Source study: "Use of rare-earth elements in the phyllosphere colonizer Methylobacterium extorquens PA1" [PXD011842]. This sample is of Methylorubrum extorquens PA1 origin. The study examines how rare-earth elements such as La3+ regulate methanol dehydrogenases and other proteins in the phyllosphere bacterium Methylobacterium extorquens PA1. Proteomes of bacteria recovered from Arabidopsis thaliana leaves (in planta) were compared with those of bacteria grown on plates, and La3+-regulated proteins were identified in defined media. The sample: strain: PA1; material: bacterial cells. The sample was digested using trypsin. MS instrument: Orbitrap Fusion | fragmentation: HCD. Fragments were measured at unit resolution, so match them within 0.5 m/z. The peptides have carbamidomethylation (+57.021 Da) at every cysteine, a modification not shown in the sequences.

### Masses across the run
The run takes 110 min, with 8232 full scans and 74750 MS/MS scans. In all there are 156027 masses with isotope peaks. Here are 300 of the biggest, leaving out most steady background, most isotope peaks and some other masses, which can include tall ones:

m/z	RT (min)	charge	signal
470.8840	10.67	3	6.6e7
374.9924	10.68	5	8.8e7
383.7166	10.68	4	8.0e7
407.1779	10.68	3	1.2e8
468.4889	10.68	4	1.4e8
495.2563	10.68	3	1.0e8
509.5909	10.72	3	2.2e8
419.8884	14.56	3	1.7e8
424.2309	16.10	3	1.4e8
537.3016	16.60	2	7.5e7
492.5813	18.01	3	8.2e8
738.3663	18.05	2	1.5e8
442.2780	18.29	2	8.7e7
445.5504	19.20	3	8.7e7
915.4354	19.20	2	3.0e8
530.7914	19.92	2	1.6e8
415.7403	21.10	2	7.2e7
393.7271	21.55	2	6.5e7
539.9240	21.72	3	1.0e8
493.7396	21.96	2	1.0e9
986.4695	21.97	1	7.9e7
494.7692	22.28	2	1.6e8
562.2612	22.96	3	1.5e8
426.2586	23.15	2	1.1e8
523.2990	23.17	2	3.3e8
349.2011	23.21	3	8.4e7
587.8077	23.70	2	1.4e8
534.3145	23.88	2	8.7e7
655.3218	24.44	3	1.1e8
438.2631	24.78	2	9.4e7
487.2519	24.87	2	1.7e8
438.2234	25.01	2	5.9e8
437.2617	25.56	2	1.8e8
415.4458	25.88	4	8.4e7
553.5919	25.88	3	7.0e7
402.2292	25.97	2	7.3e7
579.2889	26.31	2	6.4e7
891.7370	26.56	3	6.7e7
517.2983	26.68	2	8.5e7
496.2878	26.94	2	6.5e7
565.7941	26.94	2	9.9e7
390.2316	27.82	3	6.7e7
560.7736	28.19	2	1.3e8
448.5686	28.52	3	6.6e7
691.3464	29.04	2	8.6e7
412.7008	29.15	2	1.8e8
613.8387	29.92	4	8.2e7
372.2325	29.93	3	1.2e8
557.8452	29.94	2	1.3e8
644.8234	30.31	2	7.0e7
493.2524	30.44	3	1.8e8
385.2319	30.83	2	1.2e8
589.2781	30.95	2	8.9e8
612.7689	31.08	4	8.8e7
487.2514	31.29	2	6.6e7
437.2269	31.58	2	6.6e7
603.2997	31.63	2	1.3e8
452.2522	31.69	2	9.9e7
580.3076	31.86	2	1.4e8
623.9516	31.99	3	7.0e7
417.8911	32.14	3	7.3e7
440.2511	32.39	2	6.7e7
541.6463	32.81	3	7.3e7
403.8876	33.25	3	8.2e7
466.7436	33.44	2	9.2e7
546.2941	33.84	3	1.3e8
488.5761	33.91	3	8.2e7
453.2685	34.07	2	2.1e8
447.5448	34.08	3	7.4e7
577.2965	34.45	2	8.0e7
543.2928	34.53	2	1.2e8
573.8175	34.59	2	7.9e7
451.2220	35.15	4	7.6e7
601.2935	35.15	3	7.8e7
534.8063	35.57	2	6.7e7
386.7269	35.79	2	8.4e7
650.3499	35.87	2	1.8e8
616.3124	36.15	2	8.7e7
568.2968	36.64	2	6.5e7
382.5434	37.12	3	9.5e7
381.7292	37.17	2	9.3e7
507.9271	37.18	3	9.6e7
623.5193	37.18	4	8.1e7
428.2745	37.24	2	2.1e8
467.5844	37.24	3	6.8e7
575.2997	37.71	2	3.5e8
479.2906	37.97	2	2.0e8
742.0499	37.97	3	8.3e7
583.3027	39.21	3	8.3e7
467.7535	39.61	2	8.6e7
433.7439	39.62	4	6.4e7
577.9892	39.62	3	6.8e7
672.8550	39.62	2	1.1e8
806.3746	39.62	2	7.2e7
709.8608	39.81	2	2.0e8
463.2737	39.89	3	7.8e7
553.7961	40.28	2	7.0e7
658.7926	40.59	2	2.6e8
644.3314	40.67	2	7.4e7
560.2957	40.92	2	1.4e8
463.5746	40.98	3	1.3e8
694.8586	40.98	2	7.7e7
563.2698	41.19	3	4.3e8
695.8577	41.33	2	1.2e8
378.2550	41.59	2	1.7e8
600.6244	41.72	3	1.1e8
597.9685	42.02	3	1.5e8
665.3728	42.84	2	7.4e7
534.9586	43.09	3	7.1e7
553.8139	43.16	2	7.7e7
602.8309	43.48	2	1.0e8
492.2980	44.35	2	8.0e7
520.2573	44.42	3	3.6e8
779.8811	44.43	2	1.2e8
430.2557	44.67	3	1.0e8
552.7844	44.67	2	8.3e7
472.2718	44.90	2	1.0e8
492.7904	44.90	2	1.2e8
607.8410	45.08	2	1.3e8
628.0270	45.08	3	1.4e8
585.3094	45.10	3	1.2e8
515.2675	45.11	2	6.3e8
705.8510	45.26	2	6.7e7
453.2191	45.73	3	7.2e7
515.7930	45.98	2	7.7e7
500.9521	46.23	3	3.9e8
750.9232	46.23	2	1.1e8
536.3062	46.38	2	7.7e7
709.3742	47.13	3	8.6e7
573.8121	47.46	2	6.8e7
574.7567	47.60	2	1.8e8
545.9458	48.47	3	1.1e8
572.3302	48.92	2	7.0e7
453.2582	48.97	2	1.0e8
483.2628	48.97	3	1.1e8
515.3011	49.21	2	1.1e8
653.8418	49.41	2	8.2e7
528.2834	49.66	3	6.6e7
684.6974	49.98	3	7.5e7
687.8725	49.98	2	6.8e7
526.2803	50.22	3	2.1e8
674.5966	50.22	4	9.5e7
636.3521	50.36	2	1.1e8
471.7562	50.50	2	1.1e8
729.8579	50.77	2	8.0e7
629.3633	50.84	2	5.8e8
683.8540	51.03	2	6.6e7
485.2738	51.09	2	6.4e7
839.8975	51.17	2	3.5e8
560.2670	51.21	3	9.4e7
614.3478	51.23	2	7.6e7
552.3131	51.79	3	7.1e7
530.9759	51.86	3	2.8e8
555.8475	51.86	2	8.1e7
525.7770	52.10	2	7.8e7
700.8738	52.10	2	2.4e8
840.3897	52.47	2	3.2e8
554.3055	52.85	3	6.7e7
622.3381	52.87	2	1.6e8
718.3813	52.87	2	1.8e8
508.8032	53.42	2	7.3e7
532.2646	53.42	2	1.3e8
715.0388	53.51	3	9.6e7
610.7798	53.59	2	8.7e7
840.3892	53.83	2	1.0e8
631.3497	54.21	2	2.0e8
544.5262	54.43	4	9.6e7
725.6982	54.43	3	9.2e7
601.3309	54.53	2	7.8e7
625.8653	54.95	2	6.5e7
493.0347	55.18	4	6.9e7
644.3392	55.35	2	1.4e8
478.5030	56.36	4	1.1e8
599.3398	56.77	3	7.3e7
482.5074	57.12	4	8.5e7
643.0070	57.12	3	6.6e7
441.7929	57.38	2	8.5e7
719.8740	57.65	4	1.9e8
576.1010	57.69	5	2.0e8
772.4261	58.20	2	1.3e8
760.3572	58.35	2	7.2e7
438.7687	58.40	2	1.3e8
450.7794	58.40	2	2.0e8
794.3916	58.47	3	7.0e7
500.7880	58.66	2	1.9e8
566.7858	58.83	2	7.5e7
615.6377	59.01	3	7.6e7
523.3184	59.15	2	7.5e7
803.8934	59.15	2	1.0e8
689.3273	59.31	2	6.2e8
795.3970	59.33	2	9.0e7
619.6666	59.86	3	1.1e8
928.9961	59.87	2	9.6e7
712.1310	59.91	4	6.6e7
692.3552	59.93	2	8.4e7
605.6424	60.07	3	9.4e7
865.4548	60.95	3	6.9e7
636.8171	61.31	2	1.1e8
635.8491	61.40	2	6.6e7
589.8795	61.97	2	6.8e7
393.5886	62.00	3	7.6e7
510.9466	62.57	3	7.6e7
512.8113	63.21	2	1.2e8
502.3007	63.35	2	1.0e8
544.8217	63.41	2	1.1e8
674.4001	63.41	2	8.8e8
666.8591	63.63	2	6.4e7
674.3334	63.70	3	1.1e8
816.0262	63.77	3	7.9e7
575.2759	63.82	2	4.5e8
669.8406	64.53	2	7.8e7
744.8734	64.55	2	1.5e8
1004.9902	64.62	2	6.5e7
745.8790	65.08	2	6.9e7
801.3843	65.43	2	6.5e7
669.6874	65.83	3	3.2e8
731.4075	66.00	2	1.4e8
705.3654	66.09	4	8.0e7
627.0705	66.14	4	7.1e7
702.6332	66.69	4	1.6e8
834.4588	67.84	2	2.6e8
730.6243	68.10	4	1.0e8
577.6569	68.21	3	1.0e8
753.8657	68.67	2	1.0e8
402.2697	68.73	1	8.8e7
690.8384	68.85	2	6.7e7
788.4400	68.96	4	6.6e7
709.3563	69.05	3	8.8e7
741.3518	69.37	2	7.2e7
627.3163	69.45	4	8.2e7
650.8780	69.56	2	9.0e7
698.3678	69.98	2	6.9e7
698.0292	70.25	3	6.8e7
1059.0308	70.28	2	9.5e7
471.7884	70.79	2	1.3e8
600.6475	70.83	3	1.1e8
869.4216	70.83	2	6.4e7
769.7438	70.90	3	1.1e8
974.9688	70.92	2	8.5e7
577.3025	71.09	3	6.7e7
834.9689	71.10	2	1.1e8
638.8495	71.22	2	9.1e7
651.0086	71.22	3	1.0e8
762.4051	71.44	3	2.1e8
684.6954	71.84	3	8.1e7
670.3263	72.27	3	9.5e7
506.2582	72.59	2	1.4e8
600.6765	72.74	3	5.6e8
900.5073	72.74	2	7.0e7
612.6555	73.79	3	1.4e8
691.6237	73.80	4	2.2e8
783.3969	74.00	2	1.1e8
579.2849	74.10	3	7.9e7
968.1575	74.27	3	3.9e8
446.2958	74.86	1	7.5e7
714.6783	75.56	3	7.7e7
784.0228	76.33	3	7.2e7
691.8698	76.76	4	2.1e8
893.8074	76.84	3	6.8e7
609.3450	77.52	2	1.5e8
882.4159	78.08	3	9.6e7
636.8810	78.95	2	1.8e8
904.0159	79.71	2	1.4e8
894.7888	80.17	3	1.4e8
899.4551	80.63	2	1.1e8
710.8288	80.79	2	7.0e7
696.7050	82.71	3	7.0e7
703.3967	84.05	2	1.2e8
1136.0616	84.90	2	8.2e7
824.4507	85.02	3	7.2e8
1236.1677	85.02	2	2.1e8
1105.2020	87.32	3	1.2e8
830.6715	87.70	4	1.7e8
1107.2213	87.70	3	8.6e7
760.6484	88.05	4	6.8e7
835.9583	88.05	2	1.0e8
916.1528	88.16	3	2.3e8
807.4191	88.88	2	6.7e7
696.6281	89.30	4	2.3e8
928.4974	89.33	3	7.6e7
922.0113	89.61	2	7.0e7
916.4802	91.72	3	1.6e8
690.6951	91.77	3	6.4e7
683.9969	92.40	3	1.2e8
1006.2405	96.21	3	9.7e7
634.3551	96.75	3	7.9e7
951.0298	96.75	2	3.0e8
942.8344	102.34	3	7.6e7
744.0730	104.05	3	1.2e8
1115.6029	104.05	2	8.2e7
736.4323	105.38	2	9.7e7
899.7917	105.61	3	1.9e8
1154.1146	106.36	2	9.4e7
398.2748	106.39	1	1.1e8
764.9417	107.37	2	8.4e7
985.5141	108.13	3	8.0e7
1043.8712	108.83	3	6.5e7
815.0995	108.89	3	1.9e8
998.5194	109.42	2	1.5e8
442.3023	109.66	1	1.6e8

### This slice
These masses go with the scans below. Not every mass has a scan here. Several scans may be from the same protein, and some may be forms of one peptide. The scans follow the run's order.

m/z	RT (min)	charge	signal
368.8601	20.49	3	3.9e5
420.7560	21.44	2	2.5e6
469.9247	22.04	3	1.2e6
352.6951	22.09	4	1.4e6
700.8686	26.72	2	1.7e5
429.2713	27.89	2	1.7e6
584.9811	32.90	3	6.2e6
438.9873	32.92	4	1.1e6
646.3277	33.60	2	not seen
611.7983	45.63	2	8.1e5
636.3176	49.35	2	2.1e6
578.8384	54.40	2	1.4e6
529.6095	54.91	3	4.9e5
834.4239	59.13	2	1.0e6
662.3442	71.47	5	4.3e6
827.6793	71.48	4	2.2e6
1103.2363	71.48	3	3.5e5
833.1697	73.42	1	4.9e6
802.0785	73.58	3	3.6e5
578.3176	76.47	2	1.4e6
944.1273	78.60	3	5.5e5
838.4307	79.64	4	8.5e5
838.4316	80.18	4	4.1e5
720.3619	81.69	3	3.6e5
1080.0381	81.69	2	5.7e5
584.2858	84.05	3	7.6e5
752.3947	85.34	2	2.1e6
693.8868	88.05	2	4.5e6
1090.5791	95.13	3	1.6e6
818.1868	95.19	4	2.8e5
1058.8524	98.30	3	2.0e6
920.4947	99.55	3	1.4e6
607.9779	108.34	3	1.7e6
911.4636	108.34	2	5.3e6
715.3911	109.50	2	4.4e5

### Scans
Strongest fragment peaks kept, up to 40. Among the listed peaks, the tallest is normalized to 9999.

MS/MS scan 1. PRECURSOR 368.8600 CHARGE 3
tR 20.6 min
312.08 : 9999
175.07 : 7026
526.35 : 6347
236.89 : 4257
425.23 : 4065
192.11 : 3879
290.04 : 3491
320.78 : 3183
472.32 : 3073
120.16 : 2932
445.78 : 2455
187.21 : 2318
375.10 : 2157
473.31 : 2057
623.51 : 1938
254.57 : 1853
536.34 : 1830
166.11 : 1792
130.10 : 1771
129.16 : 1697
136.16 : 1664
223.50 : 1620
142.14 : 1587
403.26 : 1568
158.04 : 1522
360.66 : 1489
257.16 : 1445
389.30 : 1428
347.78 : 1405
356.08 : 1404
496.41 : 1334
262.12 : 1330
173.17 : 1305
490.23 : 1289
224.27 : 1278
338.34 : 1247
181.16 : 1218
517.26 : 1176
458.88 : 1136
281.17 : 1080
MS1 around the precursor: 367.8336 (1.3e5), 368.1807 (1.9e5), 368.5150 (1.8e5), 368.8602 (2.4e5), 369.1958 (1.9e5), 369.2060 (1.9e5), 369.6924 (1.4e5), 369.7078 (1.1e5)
Candidate: LTLTDDDRR
Assignment confidence: confident
Protein: N-carbamyl-L-amino acid hydrolase (Amidase, hydantoinase/carbamoylase family) (TK0001_4815, A0A2N9AVX6, Methylorubrum extorquens)
Marked peaks:
175.07  y1
445.78  y7++
187.21  a2
389.30  y6++
496.41  y8++
281.17  y4++

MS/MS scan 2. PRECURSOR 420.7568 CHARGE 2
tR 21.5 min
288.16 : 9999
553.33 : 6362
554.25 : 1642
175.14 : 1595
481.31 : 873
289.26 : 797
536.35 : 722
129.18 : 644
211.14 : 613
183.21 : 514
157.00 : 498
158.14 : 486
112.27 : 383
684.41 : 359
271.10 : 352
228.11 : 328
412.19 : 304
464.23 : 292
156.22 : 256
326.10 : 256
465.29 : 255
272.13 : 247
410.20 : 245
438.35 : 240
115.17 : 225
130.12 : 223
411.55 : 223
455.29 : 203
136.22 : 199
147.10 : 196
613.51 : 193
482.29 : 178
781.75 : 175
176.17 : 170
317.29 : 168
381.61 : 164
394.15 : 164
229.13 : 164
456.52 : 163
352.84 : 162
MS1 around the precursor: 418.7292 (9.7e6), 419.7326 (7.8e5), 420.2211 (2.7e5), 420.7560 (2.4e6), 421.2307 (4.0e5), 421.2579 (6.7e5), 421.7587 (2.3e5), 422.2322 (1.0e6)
Candidate: RAPLDIR
Assignment confidence: confident
Protein: RsmB/NOP family class I SAM-dependent RNA methyltransferase (KEC54_16365, A0AAX3W9R4, Methylorubrum extorquens)
Marked peaks:
288.16  y2
553.33  b5
554.25  b5 M+1
175.14  y1
536.35  b5-NH3
129.18  a1
211.14  b2-NH3
684.41  y6
271.10  y2-NH3
228.11  b2
438.35  b4

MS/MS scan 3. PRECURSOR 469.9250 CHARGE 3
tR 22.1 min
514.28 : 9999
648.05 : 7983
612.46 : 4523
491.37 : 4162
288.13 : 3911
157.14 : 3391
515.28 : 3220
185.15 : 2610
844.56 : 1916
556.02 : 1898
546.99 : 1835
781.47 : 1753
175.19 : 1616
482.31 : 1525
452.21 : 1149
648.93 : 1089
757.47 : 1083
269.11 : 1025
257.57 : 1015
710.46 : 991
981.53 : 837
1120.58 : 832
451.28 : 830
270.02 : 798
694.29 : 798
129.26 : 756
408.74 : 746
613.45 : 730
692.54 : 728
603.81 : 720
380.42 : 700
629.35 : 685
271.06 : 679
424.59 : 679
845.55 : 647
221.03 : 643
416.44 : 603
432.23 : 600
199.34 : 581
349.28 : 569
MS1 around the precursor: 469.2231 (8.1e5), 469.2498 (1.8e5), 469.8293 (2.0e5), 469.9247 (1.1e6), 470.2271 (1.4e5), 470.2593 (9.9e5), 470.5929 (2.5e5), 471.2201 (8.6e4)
Candidate: IALEHSKDPEIR
Assignment confidence: confident
Protein: DUF305 domain-containing protein (BK022_02260, A0A1S1P9T7, Methylorubrum extorquens)
Marked peaks:
514.28  y4
648.05  y11++
612.46  y10++
491.37  y8++
288.13  y2
157.14  a2 or y1-H2O
515.28  y4 M+1
185.15  b2
844.56  y7
556.02  y9++
546.99  y9-H2O++
175.19  y1
482.31  y8-H2O++
757.47  y6
257.57  y4++
981.53  y8
1120.58  b10
408.74  y10+++
629.35  y5
845.55  y7 M+1
432.23  y11+++

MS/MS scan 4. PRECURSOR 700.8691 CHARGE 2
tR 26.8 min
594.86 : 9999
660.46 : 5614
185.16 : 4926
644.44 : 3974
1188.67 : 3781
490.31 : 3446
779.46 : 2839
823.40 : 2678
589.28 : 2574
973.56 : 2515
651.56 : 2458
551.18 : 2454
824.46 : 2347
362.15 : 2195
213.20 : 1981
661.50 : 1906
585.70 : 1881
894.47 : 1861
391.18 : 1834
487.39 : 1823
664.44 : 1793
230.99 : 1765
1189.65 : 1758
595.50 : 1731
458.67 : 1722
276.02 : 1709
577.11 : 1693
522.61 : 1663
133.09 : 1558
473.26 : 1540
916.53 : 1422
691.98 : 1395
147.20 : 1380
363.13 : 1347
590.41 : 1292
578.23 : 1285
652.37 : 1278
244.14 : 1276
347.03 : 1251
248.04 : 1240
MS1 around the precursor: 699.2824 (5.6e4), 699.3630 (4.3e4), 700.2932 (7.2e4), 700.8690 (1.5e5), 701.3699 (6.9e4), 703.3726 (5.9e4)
Candidate: IVSGAGHDAAYIAR
Assignment confidence: confident
Protein: N-carbamyl-L-amino acid hydrolase (Amidase, hydantoinase/carbamoylase family) (TK0001_4815, A0A2N9AVX6, Methylorubrum extorquens)
Marked peaks:
594.86  y12++
185.16  a2
644.44  y13++
1188.67  y12
779.46  y7
973.56  y9
213.20  b2
487.39  y9++
664.44  y6
1189.65  y12 M+1
916.53  y8
691.98  p-H2O++

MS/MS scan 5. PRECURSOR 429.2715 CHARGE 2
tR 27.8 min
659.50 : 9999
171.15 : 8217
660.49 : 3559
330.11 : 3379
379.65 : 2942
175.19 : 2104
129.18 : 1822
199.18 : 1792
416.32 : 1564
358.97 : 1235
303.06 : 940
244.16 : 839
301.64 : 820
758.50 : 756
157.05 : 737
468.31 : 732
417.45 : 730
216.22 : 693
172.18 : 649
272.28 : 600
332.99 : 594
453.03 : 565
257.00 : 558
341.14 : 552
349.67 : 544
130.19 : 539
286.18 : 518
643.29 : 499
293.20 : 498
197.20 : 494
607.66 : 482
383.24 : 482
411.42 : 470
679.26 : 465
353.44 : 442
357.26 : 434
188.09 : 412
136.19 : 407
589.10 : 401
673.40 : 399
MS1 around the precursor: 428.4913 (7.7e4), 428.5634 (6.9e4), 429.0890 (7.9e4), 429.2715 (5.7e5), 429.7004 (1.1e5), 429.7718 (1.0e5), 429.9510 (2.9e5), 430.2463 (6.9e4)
Candidate: VVGWLKR
Assignment confidence: confident
Protein: 3-isopropylmalate dehydrogenase (leuB, A0AAX3WA53, Methylorubrum extorquens)
Marked peaks:
659.50  y5
171.15  a2
660.49  y5 M+1
330.11  y5++
379.65  y6++
175.19  y1
199.18  b2
416.32  y3
303.06  y2
301.64  y4++
758.50  y6
157.05  y1-H2O
286.18  y2-NH3

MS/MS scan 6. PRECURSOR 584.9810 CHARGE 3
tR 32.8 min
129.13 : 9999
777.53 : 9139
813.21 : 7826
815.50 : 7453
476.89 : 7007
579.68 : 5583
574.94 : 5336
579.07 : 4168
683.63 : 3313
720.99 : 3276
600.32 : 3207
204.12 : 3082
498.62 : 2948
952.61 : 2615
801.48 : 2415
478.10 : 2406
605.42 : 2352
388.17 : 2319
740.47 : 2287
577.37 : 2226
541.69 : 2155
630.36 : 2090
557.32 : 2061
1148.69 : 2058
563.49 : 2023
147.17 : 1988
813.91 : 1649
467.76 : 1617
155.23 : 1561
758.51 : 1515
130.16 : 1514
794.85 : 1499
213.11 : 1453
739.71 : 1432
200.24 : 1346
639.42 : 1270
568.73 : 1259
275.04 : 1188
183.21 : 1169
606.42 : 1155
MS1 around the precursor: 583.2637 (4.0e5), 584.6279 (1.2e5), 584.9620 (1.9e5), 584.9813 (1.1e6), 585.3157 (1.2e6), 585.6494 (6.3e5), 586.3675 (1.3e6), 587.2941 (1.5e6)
Candidate: KALYEPVHGSAPDIAGK
Assignment confidence: confident
Protein: 3-isopropylmalate dehydrogenase (leuB, A0AAX3WA53, Methylorubrum extorquens)
Marked peaks:
129.13  y1-H2O
777.53  y15++
813.21  y16++
815.50  y9
476.89  y10++
574.94  y12++
579.07  p-H2O+++
683.63  b13++
720.99  y14++
600.32  y6
204.12  y2
498.62  b9++
952.61  y10
801.48  b7
605.42  b5
388.17  y4
577.37  b11++ or a5
541.69  b10++
630.36  y13-H2O++
1148.69  y12
147.17  y1
467.76  y10-H2O++
758.51  y8
200.24  b2
639.42  y13++
275.04  y3
183.21  b2-NH3
606.42  b5 M+1

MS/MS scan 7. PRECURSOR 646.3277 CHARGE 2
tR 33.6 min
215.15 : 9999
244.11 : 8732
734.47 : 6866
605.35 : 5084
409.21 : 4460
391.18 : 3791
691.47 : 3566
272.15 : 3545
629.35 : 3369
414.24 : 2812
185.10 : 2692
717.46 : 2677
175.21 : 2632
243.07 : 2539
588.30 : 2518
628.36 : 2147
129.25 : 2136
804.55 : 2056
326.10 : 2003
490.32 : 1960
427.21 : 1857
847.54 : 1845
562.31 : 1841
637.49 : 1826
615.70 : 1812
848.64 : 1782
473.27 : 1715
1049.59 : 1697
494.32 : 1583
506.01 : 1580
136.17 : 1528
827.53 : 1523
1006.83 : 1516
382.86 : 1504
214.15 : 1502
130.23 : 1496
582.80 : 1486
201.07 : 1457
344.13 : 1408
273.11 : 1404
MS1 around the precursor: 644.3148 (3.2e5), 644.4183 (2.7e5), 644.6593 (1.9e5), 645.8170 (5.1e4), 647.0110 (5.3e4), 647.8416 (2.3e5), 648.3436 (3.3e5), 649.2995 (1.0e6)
Candidate: EITTLEDGSK(carb)R
Assignment confidence: probable
Protein: 3-isopropylmalate dehydrogenase (leuB, A0AAX3WA53, Methylorubrum extorquens)
Marked peaks:
215.15  a2
734.47  y6
605.35  y5
717.46  y6-NH3
175.21  y1
243.07  b2
588.30  y5-NH3
490.32  y4
427.21  b4-H2O
847.54  y7
637.49  p-H2O++
473.27  y4-NH3
1049.59  y9
344.13  b3

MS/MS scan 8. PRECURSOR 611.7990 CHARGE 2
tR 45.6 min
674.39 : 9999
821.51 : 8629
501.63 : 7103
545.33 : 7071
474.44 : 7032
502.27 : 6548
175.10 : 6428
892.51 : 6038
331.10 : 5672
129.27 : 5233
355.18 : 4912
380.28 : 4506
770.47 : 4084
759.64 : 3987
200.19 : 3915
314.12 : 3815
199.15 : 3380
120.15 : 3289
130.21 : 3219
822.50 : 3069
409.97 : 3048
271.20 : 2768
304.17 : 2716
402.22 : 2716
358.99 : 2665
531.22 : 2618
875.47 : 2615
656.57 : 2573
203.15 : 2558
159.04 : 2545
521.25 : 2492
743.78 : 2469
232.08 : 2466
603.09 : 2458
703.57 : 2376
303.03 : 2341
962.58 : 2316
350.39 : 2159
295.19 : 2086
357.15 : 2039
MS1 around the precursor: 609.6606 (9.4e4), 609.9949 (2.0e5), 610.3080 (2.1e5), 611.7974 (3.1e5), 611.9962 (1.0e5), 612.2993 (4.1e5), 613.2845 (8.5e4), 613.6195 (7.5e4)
Candidate: MAQAFEAGLER
Assignment confidence: confident
Protein: a variant or close relative of N-carbamyl-L-amino acid hydrolase (Amidase, hydantoinase/carbamoylase family) (TK0001_4815, A0A2N9AVX6, Methylorubrum extorquens)
Marked peaks:
674.39  y6
821.51  y7
545.33  y5
474.44  y4
175.10  a2 or y1
892.51  y8
331.10  b3
314.12  b3-NH3
120.15  Imm-F
822.50  y7 M+1
304.17  y2
402.22  b4
531.22  b5-H2O
875.47  y8-NH3
203.15  b2
521.25  a5
603.09  p-H2O++

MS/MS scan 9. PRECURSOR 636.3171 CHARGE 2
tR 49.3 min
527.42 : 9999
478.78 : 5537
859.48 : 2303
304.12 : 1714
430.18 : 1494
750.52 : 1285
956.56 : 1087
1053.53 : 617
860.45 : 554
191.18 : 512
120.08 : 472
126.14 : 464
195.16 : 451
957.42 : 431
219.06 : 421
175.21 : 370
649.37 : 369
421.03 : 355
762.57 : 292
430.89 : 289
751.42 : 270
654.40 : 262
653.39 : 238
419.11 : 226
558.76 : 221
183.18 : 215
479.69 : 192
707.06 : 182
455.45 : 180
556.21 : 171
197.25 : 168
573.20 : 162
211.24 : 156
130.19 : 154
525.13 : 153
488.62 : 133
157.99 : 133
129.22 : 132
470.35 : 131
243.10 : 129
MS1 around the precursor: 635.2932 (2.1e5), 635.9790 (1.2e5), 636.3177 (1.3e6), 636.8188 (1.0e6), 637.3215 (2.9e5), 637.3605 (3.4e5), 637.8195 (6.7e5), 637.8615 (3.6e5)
Candidate: FAPPPLTEDER
Assignment confidence: confident
Protein: RsmB/NOP family class I SAM-dependent RNA methyltransferase (KEC54_16365, A0AAX3W9R4, Methylorubrum extorquens)
Marked peaks:
527.42  y9++
478.78  y8++
859.48  y7
304.12  y2
430.18  y7++
956.56  y8
1053.53  y9
860.45  y7 M+1
191.18  a2
957.42  y8 M+1
219.06  b2
175.21  y1
649.37  y5
419.11  y3

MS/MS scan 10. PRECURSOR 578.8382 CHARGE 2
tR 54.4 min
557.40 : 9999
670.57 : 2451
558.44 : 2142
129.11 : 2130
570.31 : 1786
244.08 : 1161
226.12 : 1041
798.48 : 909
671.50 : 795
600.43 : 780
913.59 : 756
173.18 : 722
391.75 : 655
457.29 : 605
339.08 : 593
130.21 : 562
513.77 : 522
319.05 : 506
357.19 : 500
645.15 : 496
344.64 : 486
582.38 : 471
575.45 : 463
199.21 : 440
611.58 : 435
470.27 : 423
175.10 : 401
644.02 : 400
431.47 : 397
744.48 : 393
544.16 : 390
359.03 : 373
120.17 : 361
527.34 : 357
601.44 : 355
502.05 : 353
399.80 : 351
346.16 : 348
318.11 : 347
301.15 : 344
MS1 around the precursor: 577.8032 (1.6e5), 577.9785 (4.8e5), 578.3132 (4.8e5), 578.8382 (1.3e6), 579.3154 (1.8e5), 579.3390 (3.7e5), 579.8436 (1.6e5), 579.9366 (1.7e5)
Candidate: ATTPDALKALR
Assignment confidence: unlikely
Protein: Cadmium-translocating P-type ATPase (cadA, A0AAX3WJX3, Methylorubrum extorquens), if the peptide is right
Marked peaks:
557.40  b6
670.57  b7
558.44  b6 M+1
798.48  b8
600.43  y5
173.18  b2
470.27  y4-NH3
175.10  y1
601.44  y5 M+1

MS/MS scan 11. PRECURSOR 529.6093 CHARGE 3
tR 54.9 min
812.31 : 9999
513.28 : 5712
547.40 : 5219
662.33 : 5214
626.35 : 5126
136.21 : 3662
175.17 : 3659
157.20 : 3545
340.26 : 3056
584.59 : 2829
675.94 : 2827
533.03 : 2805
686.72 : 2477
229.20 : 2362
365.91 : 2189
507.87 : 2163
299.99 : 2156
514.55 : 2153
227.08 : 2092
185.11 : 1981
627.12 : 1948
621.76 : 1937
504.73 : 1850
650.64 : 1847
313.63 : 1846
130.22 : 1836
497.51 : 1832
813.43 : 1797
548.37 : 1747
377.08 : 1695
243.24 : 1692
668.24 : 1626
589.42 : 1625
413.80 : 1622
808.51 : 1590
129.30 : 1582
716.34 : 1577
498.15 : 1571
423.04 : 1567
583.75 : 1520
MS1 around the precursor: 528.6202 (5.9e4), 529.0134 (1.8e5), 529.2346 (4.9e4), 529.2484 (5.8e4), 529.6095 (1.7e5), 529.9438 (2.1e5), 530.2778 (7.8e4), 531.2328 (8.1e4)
Candidate: ARADVLADLDGTVDR
Assignment confidence: confident
Protein: RsmB/NOP family class I SAM-dependent RNA methyltransferase (KEC54_16365, A0AAX3W9R4, Methylorubrum extorquens)
Marked peaks:
812.31  b8
513.28  b5
547.40  y5
662.33  y6
626.35  b6
175.17  y1
157.20  y1-H2O
340.26  b7-H2O++
313.63  b6++
813.43  b8 M+1
548.37  y5 M+1

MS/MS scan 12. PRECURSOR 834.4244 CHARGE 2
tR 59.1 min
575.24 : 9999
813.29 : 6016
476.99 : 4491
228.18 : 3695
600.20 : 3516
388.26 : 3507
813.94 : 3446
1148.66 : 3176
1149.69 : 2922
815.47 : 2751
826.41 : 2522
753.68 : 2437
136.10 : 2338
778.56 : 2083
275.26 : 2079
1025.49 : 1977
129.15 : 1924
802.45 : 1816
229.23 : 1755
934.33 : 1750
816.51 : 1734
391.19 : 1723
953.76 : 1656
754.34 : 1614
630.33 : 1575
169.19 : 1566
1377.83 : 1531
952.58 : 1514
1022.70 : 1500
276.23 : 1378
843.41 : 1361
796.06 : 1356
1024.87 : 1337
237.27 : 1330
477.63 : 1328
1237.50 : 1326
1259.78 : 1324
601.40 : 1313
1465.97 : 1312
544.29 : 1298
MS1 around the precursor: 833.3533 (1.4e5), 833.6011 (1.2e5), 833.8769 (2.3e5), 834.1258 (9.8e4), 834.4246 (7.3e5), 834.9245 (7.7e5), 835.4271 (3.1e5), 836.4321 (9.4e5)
Relative to scan 6, this peptide measures about 85.09 Da lighter. Shared peaks include that scan's y3, y4, y6, y9, y10, y10++, y12 and y12++.
Candidate: (carb)-ALYEPVHGSAPDIAGK
Assignment confidence: likely
Protein: 3-isopropylmalate dehydrogenase (leuB, A0AAX3WA53, Methylorubrum extorquens), if the peptide is right
Marked peaks:
575.24  y12++
476.99  y10++
228.18  b2
600.20  y6
388.26  y4
1148.66  y12
1149.69  y12 M+1
815.47  y9
136.10  Imm-Y
275.26  y3
129.15  y1-H2O
816.51  y9 M+1
391.19  b3
630.33  y13-H2O++
952.58  y10
601.40  y6 M+1

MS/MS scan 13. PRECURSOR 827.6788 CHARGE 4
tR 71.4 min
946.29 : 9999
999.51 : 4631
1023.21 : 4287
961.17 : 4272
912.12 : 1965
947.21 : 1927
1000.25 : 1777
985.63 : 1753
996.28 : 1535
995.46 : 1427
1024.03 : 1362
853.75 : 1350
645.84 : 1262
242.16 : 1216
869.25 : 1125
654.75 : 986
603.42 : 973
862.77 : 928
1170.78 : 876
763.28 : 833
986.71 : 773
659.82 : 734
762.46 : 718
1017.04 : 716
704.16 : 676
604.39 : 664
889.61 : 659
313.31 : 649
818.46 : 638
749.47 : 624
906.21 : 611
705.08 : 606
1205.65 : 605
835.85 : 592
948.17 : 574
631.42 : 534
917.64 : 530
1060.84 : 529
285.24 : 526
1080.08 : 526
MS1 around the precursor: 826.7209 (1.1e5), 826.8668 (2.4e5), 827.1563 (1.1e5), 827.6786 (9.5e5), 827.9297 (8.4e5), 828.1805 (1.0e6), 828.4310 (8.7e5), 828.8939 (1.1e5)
Candidate: AGLADFETERDLVGGAAIDVHGKPLADETLAR
Assignment confidence: probable
Protein: 3-isopropylmalate dehydrogenase (leuB, A0AAX3WA53, Methylorubrum extorquens)
Marked peaks:
946.29  y19++
999.51  y28+++
1023.21  y29+++
961.17  y27+++
912.12  y26+++
985.63  y9
995.46  y20++
853.75  y16++
242.16  b3
869.25  y25+++ or b26+++
654.75  y12++
603.42  b11++
1170.78  y11
986.71  y9 M+1
659.82  b12++
313.31  b4
1205.65  b11
917.64  y18++
285.24  a4

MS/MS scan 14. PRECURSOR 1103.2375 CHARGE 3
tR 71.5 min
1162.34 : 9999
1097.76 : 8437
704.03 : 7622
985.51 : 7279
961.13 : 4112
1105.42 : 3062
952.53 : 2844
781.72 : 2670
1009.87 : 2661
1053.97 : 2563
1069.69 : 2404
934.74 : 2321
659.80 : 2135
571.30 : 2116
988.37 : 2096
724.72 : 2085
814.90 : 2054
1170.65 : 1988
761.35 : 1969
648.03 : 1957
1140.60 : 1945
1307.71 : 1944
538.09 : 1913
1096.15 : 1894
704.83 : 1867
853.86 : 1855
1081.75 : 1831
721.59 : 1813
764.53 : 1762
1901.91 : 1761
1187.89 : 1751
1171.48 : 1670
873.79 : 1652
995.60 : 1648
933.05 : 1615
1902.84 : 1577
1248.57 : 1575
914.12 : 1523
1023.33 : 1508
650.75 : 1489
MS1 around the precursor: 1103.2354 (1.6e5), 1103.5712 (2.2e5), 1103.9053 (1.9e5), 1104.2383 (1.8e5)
Same neutral mass as scan 13, in a different charge state and at about the same time. The peaks in common include that scan's b12++, y9, y11, y16++, y20++ and y27+++.
Candidate: AGLADFETERDLVGGAAIDVHGKPLADETLAR
Assignment confidence: probable
Protein: 3-isopropylmalate dehydrogenase (leuB, A0AAX3WA53, Methylorubrum extorquens)
Marked peaks:
1162.34  b23++
985.51  y9
961.13  y27+++
1069.69  b21++
659.80  b12++
571.30  y5-H2O
1170.65  y11
761.35  y14++
1307.71  y12
853.86  y16++
1901.91  b19
1187.89  y23++
1171.48  y11 M+1
995.60  y20++
1902.84  b19 M+1

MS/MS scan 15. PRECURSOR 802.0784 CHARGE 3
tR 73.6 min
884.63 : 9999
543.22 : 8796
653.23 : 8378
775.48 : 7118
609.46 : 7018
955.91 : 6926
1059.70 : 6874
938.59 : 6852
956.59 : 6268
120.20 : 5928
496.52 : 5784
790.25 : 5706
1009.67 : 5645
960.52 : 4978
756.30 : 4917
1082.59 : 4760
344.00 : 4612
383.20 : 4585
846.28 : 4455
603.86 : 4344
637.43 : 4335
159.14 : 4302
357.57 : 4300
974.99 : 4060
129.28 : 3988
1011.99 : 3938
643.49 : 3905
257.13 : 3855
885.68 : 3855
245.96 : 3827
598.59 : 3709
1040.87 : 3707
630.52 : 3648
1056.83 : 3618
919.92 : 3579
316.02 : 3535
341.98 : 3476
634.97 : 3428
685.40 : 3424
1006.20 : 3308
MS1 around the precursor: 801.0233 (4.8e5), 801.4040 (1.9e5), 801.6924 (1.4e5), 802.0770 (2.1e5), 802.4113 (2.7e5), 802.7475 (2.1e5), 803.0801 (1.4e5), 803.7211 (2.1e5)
Candidate: DIQQSGTYLLSVIDDILHMSR
Assignment confidence: possible
Protein: histidine kinase (TK0001_5813, A0A2N9AYG8, Methylorubrum extorquens), if the peptide is right
Marked peaks:
653.23  b12++
960.52  y17++
756.30  y6 or y13++
603.86  b11++
643.49  y11++ or y5

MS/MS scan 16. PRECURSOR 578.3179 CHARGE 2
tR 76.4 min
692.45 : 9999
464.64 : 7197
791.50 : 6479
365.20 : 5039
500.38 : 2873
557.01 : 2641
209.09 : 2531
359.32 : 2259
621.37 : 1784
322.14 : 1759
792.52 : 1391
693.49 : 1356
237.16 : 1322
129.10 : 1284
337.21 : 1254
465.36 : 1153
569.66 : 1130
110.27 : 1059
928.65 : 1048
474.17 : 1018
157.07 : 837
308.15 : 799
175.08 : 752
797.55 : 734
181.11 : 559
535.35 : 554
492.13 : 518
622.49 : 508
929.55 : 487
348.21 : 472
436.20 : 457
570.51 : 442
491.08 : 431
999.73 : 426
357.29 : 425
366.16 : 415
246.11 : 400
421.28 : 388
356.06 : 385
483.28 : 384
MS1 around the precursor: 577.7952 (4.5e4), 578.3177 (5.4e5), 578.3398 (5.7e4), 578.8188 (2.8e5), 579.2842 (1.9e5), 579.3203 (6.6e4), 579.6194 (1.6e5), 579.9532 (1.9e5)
Candidate: (carb)-IAHVAFDLAR
Assignment confidence: probable
Protein: 3-isopropylmalate dehydrogenase (leuB, A0AAX3WA53, Methylorubrum extorquens)
Marked peaks:
692.45  y6
464.64  y8++ or b4
791.50  y7
365.20  b3
500.38  y9++
359.32  y3
621.37  y5
792.52  y7 M+1
693.49  y6 M+1
129.10  a1
337.21  a3
569.66  p-H2O++
110.27  Imm-H
928.65  y8
474.17  y4
157.07  b1
175.08  y1
797.55  b7
535.35  b5
622.49  y5 M+1
929.55  y8 M+1
348.21  b3-NH3
436.20  a4
999.73  y9
366.16  b3 M+1
246.11  y2

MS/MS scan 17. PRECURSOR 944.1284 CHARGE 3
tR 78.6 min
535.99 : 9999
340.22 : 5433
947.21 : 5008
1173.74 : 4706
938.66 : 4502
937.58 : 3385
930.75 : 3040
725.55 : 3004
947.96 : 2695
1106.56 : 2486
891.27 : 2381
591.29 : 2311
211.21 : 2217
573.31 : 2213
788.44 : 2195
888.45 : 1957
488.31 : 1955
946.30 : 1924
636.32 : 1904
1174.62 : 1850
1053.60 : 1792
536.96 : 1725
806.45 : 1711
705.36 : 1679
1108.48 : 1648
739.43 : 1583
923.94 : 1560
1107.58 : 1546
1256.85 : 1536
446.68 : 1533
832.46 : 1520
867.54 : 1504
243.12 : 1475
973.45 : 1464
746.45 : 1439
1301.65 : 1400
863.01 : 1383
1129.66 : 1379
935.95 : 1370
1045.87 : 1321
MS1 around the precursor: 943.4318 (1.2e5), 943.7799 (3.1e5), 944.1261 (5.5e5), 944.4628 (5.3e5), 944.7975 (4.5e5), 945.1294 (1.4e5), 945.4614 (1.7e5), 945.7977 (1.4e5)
Candidate: TLHDTGYVTNAPLEIVNWTNEEGTR
Assignment confidence: probable
Protein: N-carbamyl-L-amino acid hydrolase (Amidase, hydantoinase/carbamoylase family) (TK0001_4815, A0A2N9AVX6, Methylorubrum extorquens)
Marked peaks:
1173.74  b11 or y21-H2O++
1106.56  y9
591.29  y5
573.31  y5-H2O
788.44  b7
806.45  y7
705.36  y6
1107.58  y9 M+1
1301.65  y11-NH3
863.01  b16++

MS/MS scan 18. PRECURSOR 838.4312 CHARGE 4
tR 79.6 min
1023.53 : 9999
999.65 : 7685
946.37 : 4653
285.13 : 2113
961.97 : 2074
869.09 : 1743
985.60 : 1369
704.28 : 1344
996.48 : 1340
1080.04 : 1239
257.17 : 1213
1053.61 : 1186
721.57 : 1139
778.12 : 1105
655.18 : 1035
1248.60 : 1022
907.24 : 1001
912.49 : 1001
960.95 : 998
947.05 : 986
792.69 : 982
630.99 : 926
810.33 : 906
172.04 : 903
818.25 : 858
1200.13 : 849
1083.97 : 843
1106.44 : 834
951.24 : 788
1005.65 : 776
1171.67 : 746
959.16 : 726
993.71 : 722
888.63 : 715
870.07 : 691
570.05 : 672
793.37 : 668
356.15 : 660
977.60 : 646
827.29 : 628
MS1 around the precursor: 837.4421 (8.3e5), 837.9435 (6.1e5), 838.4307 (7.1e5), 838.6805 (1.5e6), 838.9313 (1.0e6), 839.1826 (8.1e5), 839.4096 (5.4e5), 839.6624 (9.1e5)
Candidate: (carb)-AGLADFETERDLVGGAAIDVHGKPLADETLAR
Assignment confidence: unlikely
Protein: 3-isopropylmalate dehydrogenase (leuB, A0AAX3WA53, Methylorubrum extorquens), if the peptide is right
Marked peaks:
999.65  y28+++
946.37  y19++
285.13  b3
869.09  y25+++
985.60  y9
704.28  y6
257.17  a3
1248.60  b11
960.95  y27+++
630.99  y19+++
172.04  b2
818.25  y15++
888.63  y8
356.15  b4
977.60  b9

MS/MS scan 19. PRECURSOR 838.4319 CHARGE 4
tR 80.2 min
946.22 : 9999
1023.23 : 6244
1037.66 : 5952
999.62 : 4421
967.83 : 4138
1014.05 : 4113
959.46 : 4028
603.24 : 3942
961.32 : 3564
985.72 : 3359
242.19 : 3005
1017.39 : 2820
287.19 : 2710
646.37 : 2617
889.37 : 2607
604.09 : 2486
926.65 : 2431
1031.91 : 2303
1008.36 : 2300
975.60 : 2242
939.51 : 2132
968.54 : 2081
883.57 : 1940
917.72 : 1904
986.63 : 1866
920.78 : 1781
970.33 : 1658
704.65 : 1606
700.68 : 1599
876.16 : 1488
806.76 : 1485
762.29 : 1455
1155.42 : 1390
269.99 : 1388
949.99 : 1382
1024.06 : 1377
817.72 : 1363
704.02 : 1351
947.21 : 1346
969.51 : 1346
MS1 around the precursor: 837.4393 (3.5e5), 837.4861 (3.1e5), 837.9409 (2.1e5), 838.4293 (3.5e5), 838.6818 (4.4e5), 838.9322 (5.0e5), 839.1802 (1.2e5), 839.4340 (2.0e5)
Candidate: not identified

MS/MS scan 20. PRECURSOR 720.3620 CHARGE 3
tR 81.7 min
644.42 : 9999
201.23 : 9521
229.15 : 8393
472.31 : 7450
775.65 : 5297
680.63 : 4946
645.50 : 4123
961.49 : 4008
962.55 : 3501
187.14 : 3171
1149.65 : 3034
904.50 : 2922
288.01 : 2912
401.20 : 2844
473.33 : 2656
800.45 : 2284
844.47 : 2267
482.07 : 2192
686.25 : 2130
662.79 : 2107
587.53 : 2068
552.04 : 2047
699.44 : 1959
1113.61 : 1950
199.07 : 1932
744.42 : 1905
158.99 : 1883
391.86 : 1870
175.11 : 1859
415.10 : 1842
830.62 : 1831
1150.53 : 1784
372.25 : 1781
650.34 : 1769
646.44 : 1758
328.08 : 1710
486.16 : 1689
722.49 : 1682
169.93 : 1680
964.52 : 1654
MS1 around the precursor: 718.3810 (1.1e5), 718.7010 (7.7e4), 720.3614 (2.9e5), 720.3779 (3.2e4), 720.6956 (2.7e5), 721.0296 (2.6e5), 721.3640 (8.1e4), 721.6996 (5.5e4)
Candidate: DIVGEGQTPISTGEMGDAILR
Assignment confidence: confident
Protein: 3-isopropylmalate dehydrogenase (leuB, A0AAX3WA53, Methylorubrum extorquens)
Marked peaks:
644.42  y6
201.23  a2
229.15  b2
472.31  y4
775.65  y7
680.63  y13++
645.50  y6 M+1
961.49  y9
1149.65  y11
904.50  y8
288.01  y2
401.20  y3
473.33  y4 M+1
800.45  b8
844.47  b17++
587.53  y5
699.44  b7
175.11  y1
1150.53  y11 M+1
328.08  b3

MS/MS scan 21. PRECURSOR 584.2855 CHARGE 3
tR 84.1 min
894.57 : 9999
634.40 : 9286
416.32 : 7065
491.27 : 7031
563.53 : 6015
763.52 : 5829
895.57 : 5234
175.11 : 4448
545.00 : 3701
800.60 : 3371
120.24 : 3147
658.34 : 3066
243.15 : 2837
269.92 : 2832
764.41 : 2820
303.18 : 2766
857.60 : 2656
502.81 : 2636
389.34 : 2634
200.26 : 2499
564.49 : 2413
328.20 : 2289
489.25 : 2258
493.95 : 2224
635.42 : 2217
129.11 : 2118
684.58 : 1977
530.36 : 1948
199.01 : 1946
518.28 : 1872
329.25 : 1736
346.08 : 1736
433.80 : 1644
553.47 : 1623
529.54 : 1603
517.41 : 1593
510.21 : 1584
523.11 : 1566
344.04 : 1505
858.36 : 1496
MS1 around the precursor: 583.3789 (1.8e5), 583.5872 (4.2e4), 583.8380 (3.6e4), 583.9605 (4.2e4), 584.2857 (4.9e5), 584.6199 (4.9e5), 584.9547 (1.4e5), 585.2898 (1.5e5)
Candidate: AQDTEIAQMEAFLQR
Assignment confidence: confident
Protein: DUF305 domain-containing protein (BK022_02260, A0A1S1P9T7, Methylorubrum extorquens)
Marked peaks:
894.57  y7
634.40  y5
416.32  y3 or b4
563.53  y4
763.52  y6
895.57  y7 M+1
175.11  y1
120.24  Imm-F
658.34  b6
764.41  y6 M+1
303.18  y2
857.60  b8
200.26  b2
564.49  y4 M+1
635.42  y5 M+1

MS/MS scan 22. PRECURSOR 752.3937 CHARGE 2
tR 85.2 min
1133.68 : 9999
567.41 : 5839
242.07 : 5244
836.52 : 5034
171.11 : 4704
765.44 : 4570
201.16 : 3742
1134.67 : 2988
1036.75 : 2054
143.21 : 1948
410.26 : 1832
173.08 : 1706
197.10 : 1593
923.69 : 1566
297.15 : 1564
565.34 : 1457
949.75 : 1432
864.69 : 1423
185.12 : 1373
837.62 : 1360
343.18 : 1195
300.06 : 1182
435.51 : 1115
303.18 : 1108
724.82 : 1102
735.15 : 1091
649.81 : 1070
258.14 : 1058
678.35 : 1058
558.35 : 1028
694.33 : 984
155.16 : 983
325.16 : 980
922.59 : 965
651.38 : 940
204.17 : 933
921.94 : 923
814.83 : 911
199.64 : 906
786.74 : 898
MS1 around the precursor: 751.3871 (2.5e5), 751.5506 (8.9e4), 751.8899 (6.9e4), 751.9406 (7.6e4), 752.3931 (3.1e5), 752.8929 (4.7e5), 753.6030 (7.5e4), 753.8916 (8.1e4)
Candidate: GLAEPSIASLFDGAR
Assignment confidence: confident
Protein: RsmB/NOP family class I SAM-dependent RNA methyltransferase (KEC54_16365, A0AAX3W9R4, Methylorubrum extorquens)
Marked peaks:
1133.68  y11
567.41  y11++
242.07  b3
836.52  y8
171.11  b2
765.44  y7
1134.67  y11 M+1
1036.75  y10
143.21  a2
565.34  y5
949.75  y9
837.62  y8 M+1
343.18  a4
303.18  y3
678.35  y6

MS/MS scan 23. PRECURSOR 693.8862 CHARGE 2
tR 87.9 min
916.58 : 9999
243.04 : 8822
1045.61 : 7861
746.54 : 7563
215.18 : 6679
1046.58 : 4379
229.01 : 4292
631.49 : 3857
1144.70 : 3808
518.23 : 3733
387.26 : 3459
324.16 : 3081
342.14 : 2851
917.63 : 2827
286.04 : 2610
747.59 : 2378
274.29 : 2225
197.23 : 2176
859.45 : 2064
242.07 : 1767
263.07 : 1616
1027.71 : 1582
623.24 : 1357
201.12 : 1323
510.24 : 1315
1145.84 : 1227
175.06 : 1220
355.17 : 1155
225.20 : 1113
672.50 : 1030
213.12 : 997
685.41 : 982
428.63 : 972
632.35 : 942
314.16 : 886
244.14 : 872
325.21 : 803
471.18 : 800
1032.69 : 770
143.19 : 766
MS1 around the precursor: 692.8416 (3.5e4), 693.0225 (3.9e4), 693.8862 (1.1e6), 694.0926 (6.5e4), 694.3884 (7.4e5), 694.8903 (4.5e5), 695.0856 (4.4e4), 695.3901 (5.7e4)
Candidate: ELVEGLDIMIVR
Assignment confidence: confident
Protein: 3-isopropylmalate dehydrogenase (leuB, A0AAX3WA53, Methylorubrum extorquens)
Marked peaks:
916.58  y8
243.04  b2
1045.61  y9
746.54  y6
215.18  a2
1046.58  y9 M+1
631.49  y5
1144.70  y10
518.23  y4
387.26  y3
324.16  b3-H2O
342.14  b3
917.63  y8 M+1
747.59  y6 M+1
274.29  y2
859.45  y7
623.24  b6-H2O
510.24  b5-H2O
1145.84  y10 M+1
175.06  y1
225.20  b2-H2O
632.35  y5 M+1
314.16  a3
471.18  b4

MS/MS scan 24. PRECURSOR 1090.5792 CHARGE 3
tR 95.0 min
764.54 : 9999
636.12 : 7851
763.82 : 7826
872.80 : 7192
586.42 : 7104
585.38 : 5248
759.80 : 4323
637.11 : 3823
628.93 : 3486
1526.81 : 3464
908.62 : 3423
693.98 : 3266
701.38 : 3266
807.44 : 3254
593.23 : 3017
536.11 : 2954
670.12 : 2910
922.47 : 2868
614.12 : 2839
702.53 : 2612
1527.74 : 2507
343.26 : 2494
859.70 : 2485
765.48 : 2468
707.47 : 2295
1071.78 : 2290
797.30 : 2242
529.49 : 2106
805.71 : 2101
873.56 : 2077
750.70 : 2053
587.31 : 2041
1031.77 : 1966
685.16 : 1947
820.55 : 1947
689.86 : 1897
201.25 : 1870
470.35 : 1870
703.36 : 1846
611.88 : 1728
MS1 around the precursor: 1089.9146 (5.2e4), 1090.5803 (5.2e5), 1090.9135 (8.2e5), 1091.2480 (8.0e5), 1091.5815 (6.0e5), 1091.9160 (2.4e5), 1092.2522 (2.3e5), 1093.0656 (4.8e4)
Candidate: LLRPGGTLVYVTCSLLPEENDAAVDGLLQR
Assignment confidence: probable
Protein: a variant or close relative of RsmB/NOP family class I SAM-dependent RNA methyltransferase (KEC54_16365, A0AAX3W9R4, Methylorubrum extorquens)
Marked peaks:
636.12  b12++
763.82  y14++
872.80  b16++
586.42  y5
585.38  b11++
759.80  b14++
1526.81  y14
701.38  y6
536.11  b10++
1527.74  y14 M+1
529.49  y4
587.31  y5 M+1
820.55  y15++

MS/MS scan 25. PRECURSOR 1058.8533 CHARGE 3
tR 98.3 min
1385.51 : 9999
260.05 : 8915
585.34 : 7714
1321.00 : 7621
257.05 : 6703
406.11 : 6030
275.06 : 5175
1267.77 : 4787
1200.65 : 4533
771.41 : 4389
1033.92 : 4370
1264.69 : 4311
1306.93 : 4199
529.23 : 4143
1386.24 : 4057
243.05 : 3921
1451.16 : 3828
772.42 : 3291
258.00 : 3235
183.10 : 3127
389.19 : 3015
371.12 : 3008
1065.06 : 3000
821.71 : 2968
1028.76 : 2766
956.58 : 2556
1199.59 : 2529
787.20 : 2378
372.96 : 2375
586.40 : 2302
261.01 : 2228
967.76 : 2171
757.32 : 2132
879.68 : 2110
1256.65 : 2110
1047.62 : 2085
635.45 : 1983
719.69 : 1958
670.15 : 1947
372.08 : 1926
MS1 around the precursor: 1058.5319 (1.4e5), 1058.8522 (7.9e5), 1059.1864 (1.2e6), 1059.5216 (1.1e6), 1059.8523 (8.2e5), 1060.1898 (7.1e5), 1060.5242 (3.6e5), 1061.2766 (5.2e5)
Candidate: TRDIVGEGQTPISTGEMGDAILRELEMQAG
Assignment confidence: probable
Protein: 3-isopropylmalate dehydrogenase (leuB, A0AAX3WA53, Methylorubrum extorquens)
Marked peaks:
1385.51  b26++
585.34  b5
1321.00  b25++
257.05  y3-H2O
406.11  y4
275.06  y3
771.41  b7
1033.92  b29+++
529.23  b10++
1451.16  b27++
1065.06  b21++
821.71  b16++
956.58  b9
1199.59  b23++
586.40  b5 M+1
967.76  b27+++
757.32  b15++

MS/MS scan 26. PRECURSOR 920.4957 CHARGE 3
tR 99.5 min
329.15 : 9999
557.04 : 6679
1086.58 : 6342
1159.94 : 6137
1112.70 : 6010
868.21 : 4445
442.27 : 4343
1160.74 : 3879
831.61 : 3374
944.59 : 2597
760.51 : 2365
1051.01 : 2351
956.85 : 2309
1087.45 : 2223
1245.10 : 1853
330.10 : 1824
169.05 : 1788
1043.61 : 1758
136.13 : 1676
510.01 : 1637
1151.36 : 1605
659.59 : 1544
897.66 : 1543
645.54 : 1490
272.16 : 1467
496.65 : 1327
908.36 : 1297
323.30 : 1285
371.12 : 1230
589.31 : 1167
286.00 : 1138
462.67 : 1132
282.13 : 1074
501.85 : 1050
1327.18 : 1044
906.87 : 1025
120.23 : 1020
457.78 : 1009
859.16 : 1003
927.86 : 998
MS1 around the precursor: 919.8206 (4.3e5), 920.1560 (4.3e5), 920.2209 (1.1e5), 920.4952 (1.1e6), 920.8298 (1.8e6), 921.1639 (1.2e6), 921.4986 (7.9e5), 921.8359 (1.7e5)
Candidate: (carb)-DLGLFANLRPAICYPALADASALKR
Assignment confidence: unlikely
Protein: 3-isopropylmalate dehydrogenase (leuB, A0AAX3WA53, Methylorubrum extorquens), if the peptide is right
Marked peaks:
329.15  b3
557.04  y11++
1086.58  y20++
1159.94  y21++
1112.70  y11
868.21  y24+++
442.27  b4
831.61  y8
944.59  y9
760.51  y7
1051.01  y19++
1245.10  y23++
1043.61  b9
136.13  Imm-Y
645.54  y6
272.16  b2
908.36  b16++
323.30  y6++
589.31  b5
120.23  Imm-F
859.16  y16++

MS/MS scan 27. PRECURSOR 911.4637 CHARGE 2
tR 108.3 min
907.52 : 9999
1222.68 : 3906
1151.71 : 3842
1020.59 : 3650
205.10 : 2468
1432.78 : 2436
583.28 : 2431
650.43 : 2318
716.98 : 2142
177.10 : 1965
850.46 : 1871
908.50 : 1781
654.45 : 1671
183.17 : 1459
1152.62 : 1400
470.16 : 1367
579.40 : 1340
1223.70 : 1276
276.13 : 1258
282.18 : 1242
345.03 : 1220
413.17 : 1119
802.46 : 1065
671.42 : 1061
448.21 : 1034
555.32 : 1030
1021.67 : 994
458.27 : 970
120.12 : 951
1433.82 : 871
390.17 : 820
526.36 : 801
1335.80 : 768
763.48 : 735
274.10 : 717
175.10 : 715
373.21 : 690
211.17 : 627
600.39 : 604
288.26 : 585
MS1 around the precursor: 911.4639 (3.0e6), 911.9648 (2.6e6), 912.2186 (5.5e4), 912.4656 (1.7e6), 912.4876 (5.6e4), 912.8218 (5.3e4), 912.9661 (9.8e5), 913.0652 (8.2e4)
Candidate: GFANPIAMIGSLAMCLR
Assignment confidence: confident
Protein: 3-isopropylmalate dehydrogenase (leuB, A0AAX3WA53, Methylorubrum extorquens)
Marked peaks:
907.52  y8
1222.68  y11
1151.71  y10
1020.59  y9
205.10  b2
1432.78  y13
583.28  b6-NH3
650.43  y5
716.98  y13++
177.10  a2
850.46  y7
908.50  y8 M+1
654.45  b7-NH3
1152.62  y10 M+1
470.16  b5-NH3
579.40  y4
1223.70  y11 M+1
276.13  b3
802.46  b8
671.42  b7
448.21  y3
1021.67  y9 M+1
120.12  Imm-F
1433.82  y13 M+1
390.17  b4
1335.80  y12
763.48  y6
175.10  y1
373.21  b4-NH3
600.39  b6
288.26  y2

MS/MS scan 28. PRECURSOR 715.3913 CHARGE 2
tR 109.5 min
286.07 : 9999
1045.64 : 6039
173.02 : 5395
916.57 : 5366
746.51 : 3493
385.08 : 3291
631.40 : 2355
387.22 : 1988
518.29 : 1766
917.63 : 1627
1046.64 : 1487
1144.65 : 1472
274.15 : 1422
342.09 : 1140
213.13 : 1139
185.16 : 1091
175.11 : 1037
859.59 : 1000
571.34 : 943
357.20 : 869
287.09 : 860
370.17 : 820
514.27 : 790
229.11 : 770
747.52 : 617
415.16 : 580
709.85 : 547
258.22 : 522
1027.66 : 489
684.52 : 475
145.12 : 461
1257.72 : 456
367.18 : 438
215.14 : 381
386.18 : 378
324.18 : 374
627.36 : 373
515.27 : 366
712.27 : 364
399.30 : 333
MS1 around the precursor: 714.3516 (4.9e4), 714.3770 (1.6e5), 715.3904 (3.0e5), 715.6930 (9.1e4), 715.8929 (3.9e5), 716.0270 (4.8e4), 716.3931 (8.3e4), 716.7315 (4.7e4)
Relative to scan 23, this peptide measures about 43.01 Da heavier. The peaks in common include scan 23's y3, y4, y5, y6, y7, y8, y9 and y10. Shifted by that mass: scan 23's b2 to 286.07, b3 to 385.08, b4 to 514.27.
Candidate: (carb)-ELVEGLDIMIVR
Assignment confidence: probable
Protein: 3-isopropylmalate dehydrogenase (leuB, A0AAX3WA53, Methylorubrum extorquens)
Marked peaks:
286.07  b2
1045.64  y9
173.02  b1
916.57  y8
746.51  y6
385.08  b3
631.40  y5
387.22  y3
518.29  y4
917.63  y8 M+1
1046.64  y9 M+1
1144.65  y10
274.15  y2
175.11  y1
859.59  y7
571.34  b5
357.20  a3
370.17  y3-NH3
514.27  b4
747.52  y6 M+1
258.22  a2
1027.66  y9-H2O
684.52  b6
145.12  a1
1257.72  y11
367.18  b3-H2O
386.18  b3 M+1
515.27  b4 M+1

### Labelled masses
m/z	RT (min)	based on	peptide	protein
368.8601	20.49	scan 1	LTLTDDDRR	N-carbamyl-L-amino acid hydrolase (Amidase, hydantoinase/carbamoylase family) (A0A2N9AVX6)
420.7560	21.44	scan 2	RAPLDIR	RsmB/NOP family class I SAM-dependent RNA methyltransferase (A0AAX3W9R4)
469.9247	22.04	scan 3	IALEHSKDPEIR	DUF305 domain-containing protein (A0A1S1P9T7)
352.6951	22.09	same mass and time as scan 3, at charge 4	IALEHSKDPEIR	DUF305 domain-containing protein (A0A1S1P9T7)
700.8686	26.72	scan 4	IVSGAGHDAAYIAR	N-carbamyl-L-amino acid hydrolase (Amidase, hydantoinase/carbamoylase family) (A0A2N9AVX6)
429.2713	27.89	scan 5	VVGWLKR	leuB
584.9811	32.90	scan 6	KALYEPVHGSAPDIAGK	leuB
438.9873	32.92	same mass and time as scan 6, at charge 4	KALYEPVHGSAPDIAGK	leuB
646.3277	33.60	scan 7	EITTLEDGSK(carb)R	leuB
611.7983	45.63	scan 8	MAQAFEAGLER	a variant or close relative of N-carbamyl-L-amino acid hydrolase (Amidase, hydantoinase/carbamoylase family) (A0A2N9AVX6)
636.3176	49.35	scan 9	FAPPPLTEDER	RsmB/NOP family class I SAM-dependent RNA methyltransferase (A0AAX3W9R4)
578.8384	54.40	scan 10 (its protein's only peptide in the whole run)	ATTPDALKALR (only a guess)	cadA, if the peptide is right (rests on one peptide)
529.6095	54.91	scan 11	ARADVLADLDGTVDR	RsmB/NOP family class I SAM-dependent RNA methyltransferase (A0AAX3W9R4)
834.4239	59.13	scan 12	(carb)-ALYEPVHGSAPDIAGK (uncertain)	leuB, if the peptide is right
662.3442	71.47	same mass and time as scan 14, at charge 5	AGLADFETERDLVGGAAIDVHGKPLADETLAR	leuB
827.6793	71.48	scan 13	AGLADFETERDLVGGAAIDVHGKPLADETLAR	leuB
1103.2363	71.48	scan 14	AGLADFETERDLVGGAAIDVHGKPLADETLAR	leuB
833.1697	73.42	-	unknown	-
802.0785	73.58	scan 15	DIQQSGTYLLSVIDDILHMSR (only a guess)	histidine kinase (A0A2N9AYG8), if the peptide is right
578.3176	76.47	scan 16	(carb)-IAHVAFDLAR	leuB
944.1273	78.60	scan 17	TLHDTGYVTNAPLEIVNWTNEEGTR	N-carbamyl-L-amino acid hydrolase (Amidase, hydantoinase/carbamoylase family) (A0A2N9AVX6)
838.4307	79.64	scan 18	(carb)-AGLADFETERDLVGGAAIDVHGKPLADETLAR (only a guess)	leuB, if the peptide is right
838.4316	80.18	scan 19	unknown	-
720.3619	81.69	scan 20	DIVGEGQTPISTGEMGDAILR	leuB
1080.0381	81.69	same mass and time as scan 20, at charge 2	DIVGEGQTPISTGEMGDAILR	leuB
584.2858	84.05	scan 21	AQDTEIAQMEAFLQR	DUF305 domain-containing protein (A0A1S1P9T7)
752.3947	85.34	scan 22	GLAEPSIASLFDGAR	RsmB/NOP family class I SAM-dependent RNA methyltransferase (A0AAX3W9R4)
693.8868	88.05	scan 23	ELVEGLDIMIVR	leuB
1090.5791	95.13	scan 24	LLRPGGTLVYVTCSLLPEENDAAVDGLLQR	a variant or close relative of RsmB/NOP family class I SAM-dependent RNA methyltransferase (A0AAX3W9R4)
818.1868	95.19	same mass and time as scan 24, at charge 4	LLRPGGTLVYVTCSLLPEENDAAVDGLLQR	a variant or close relative of RsmB/NOP family class I SAM-dependent RNA methyltransferase (A0AAX3W9R4)
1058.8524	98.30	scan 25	TRDIVGEGQTPISTGEMGDAILRELEMQAG	leuB
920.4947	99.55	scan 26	(carb)-DLGLFANLRPAICYPALADASALKR (only a guess)	leuB, if the peptide is right
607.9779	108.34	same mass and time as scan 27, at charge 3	GFANPIAMIGSLAMCLR	leuB
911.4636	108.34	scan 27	GFANPIAMIGSLAMCLR	leuB
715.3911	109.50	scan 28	(carb)-ELVEGLDIMIVR	leuB

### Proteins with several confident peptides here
- Scans 1, 4, 8 and 17: 4 peptides of N-carbamyl-L-amino acid hydrolase (Amidase, hydantoinase/carbamoylase family) (TK0001_4815, A0A2N9AVX6, Methylorubrum extorquens) or of its close relatives.
- Scans 2, 9, 11, 22 and 24: 5 peptides of RsmB/NOP family class I SAM-dependent RNA methyltransferase (KEC54_16365, A0AAX3W9R4, Methylorubrum extorquens) or of its close relatives.
- Scans 3 and 21: 2 peptides of DUF305 domain-containing protein (BK022_02260, A0A1S1P9T7, Methylorubrum extorquens). These scans cover residues 87-98 and 107-121 of its 128 residues.
- Scans 5, 6, 7, 13, 14, 16, 20, 23, 25, 27 and 28: 9 peptides of 3-isopropylmalate dehydrogenase (leuB, A0AAX3WA53, Methylorubrum extorquens). These scans cover residues 25-63, 124-135, 148-158, 173-182, 281-314 and 340-369 of its 369 residues. Scans 12, 18 and 26 may belong here too.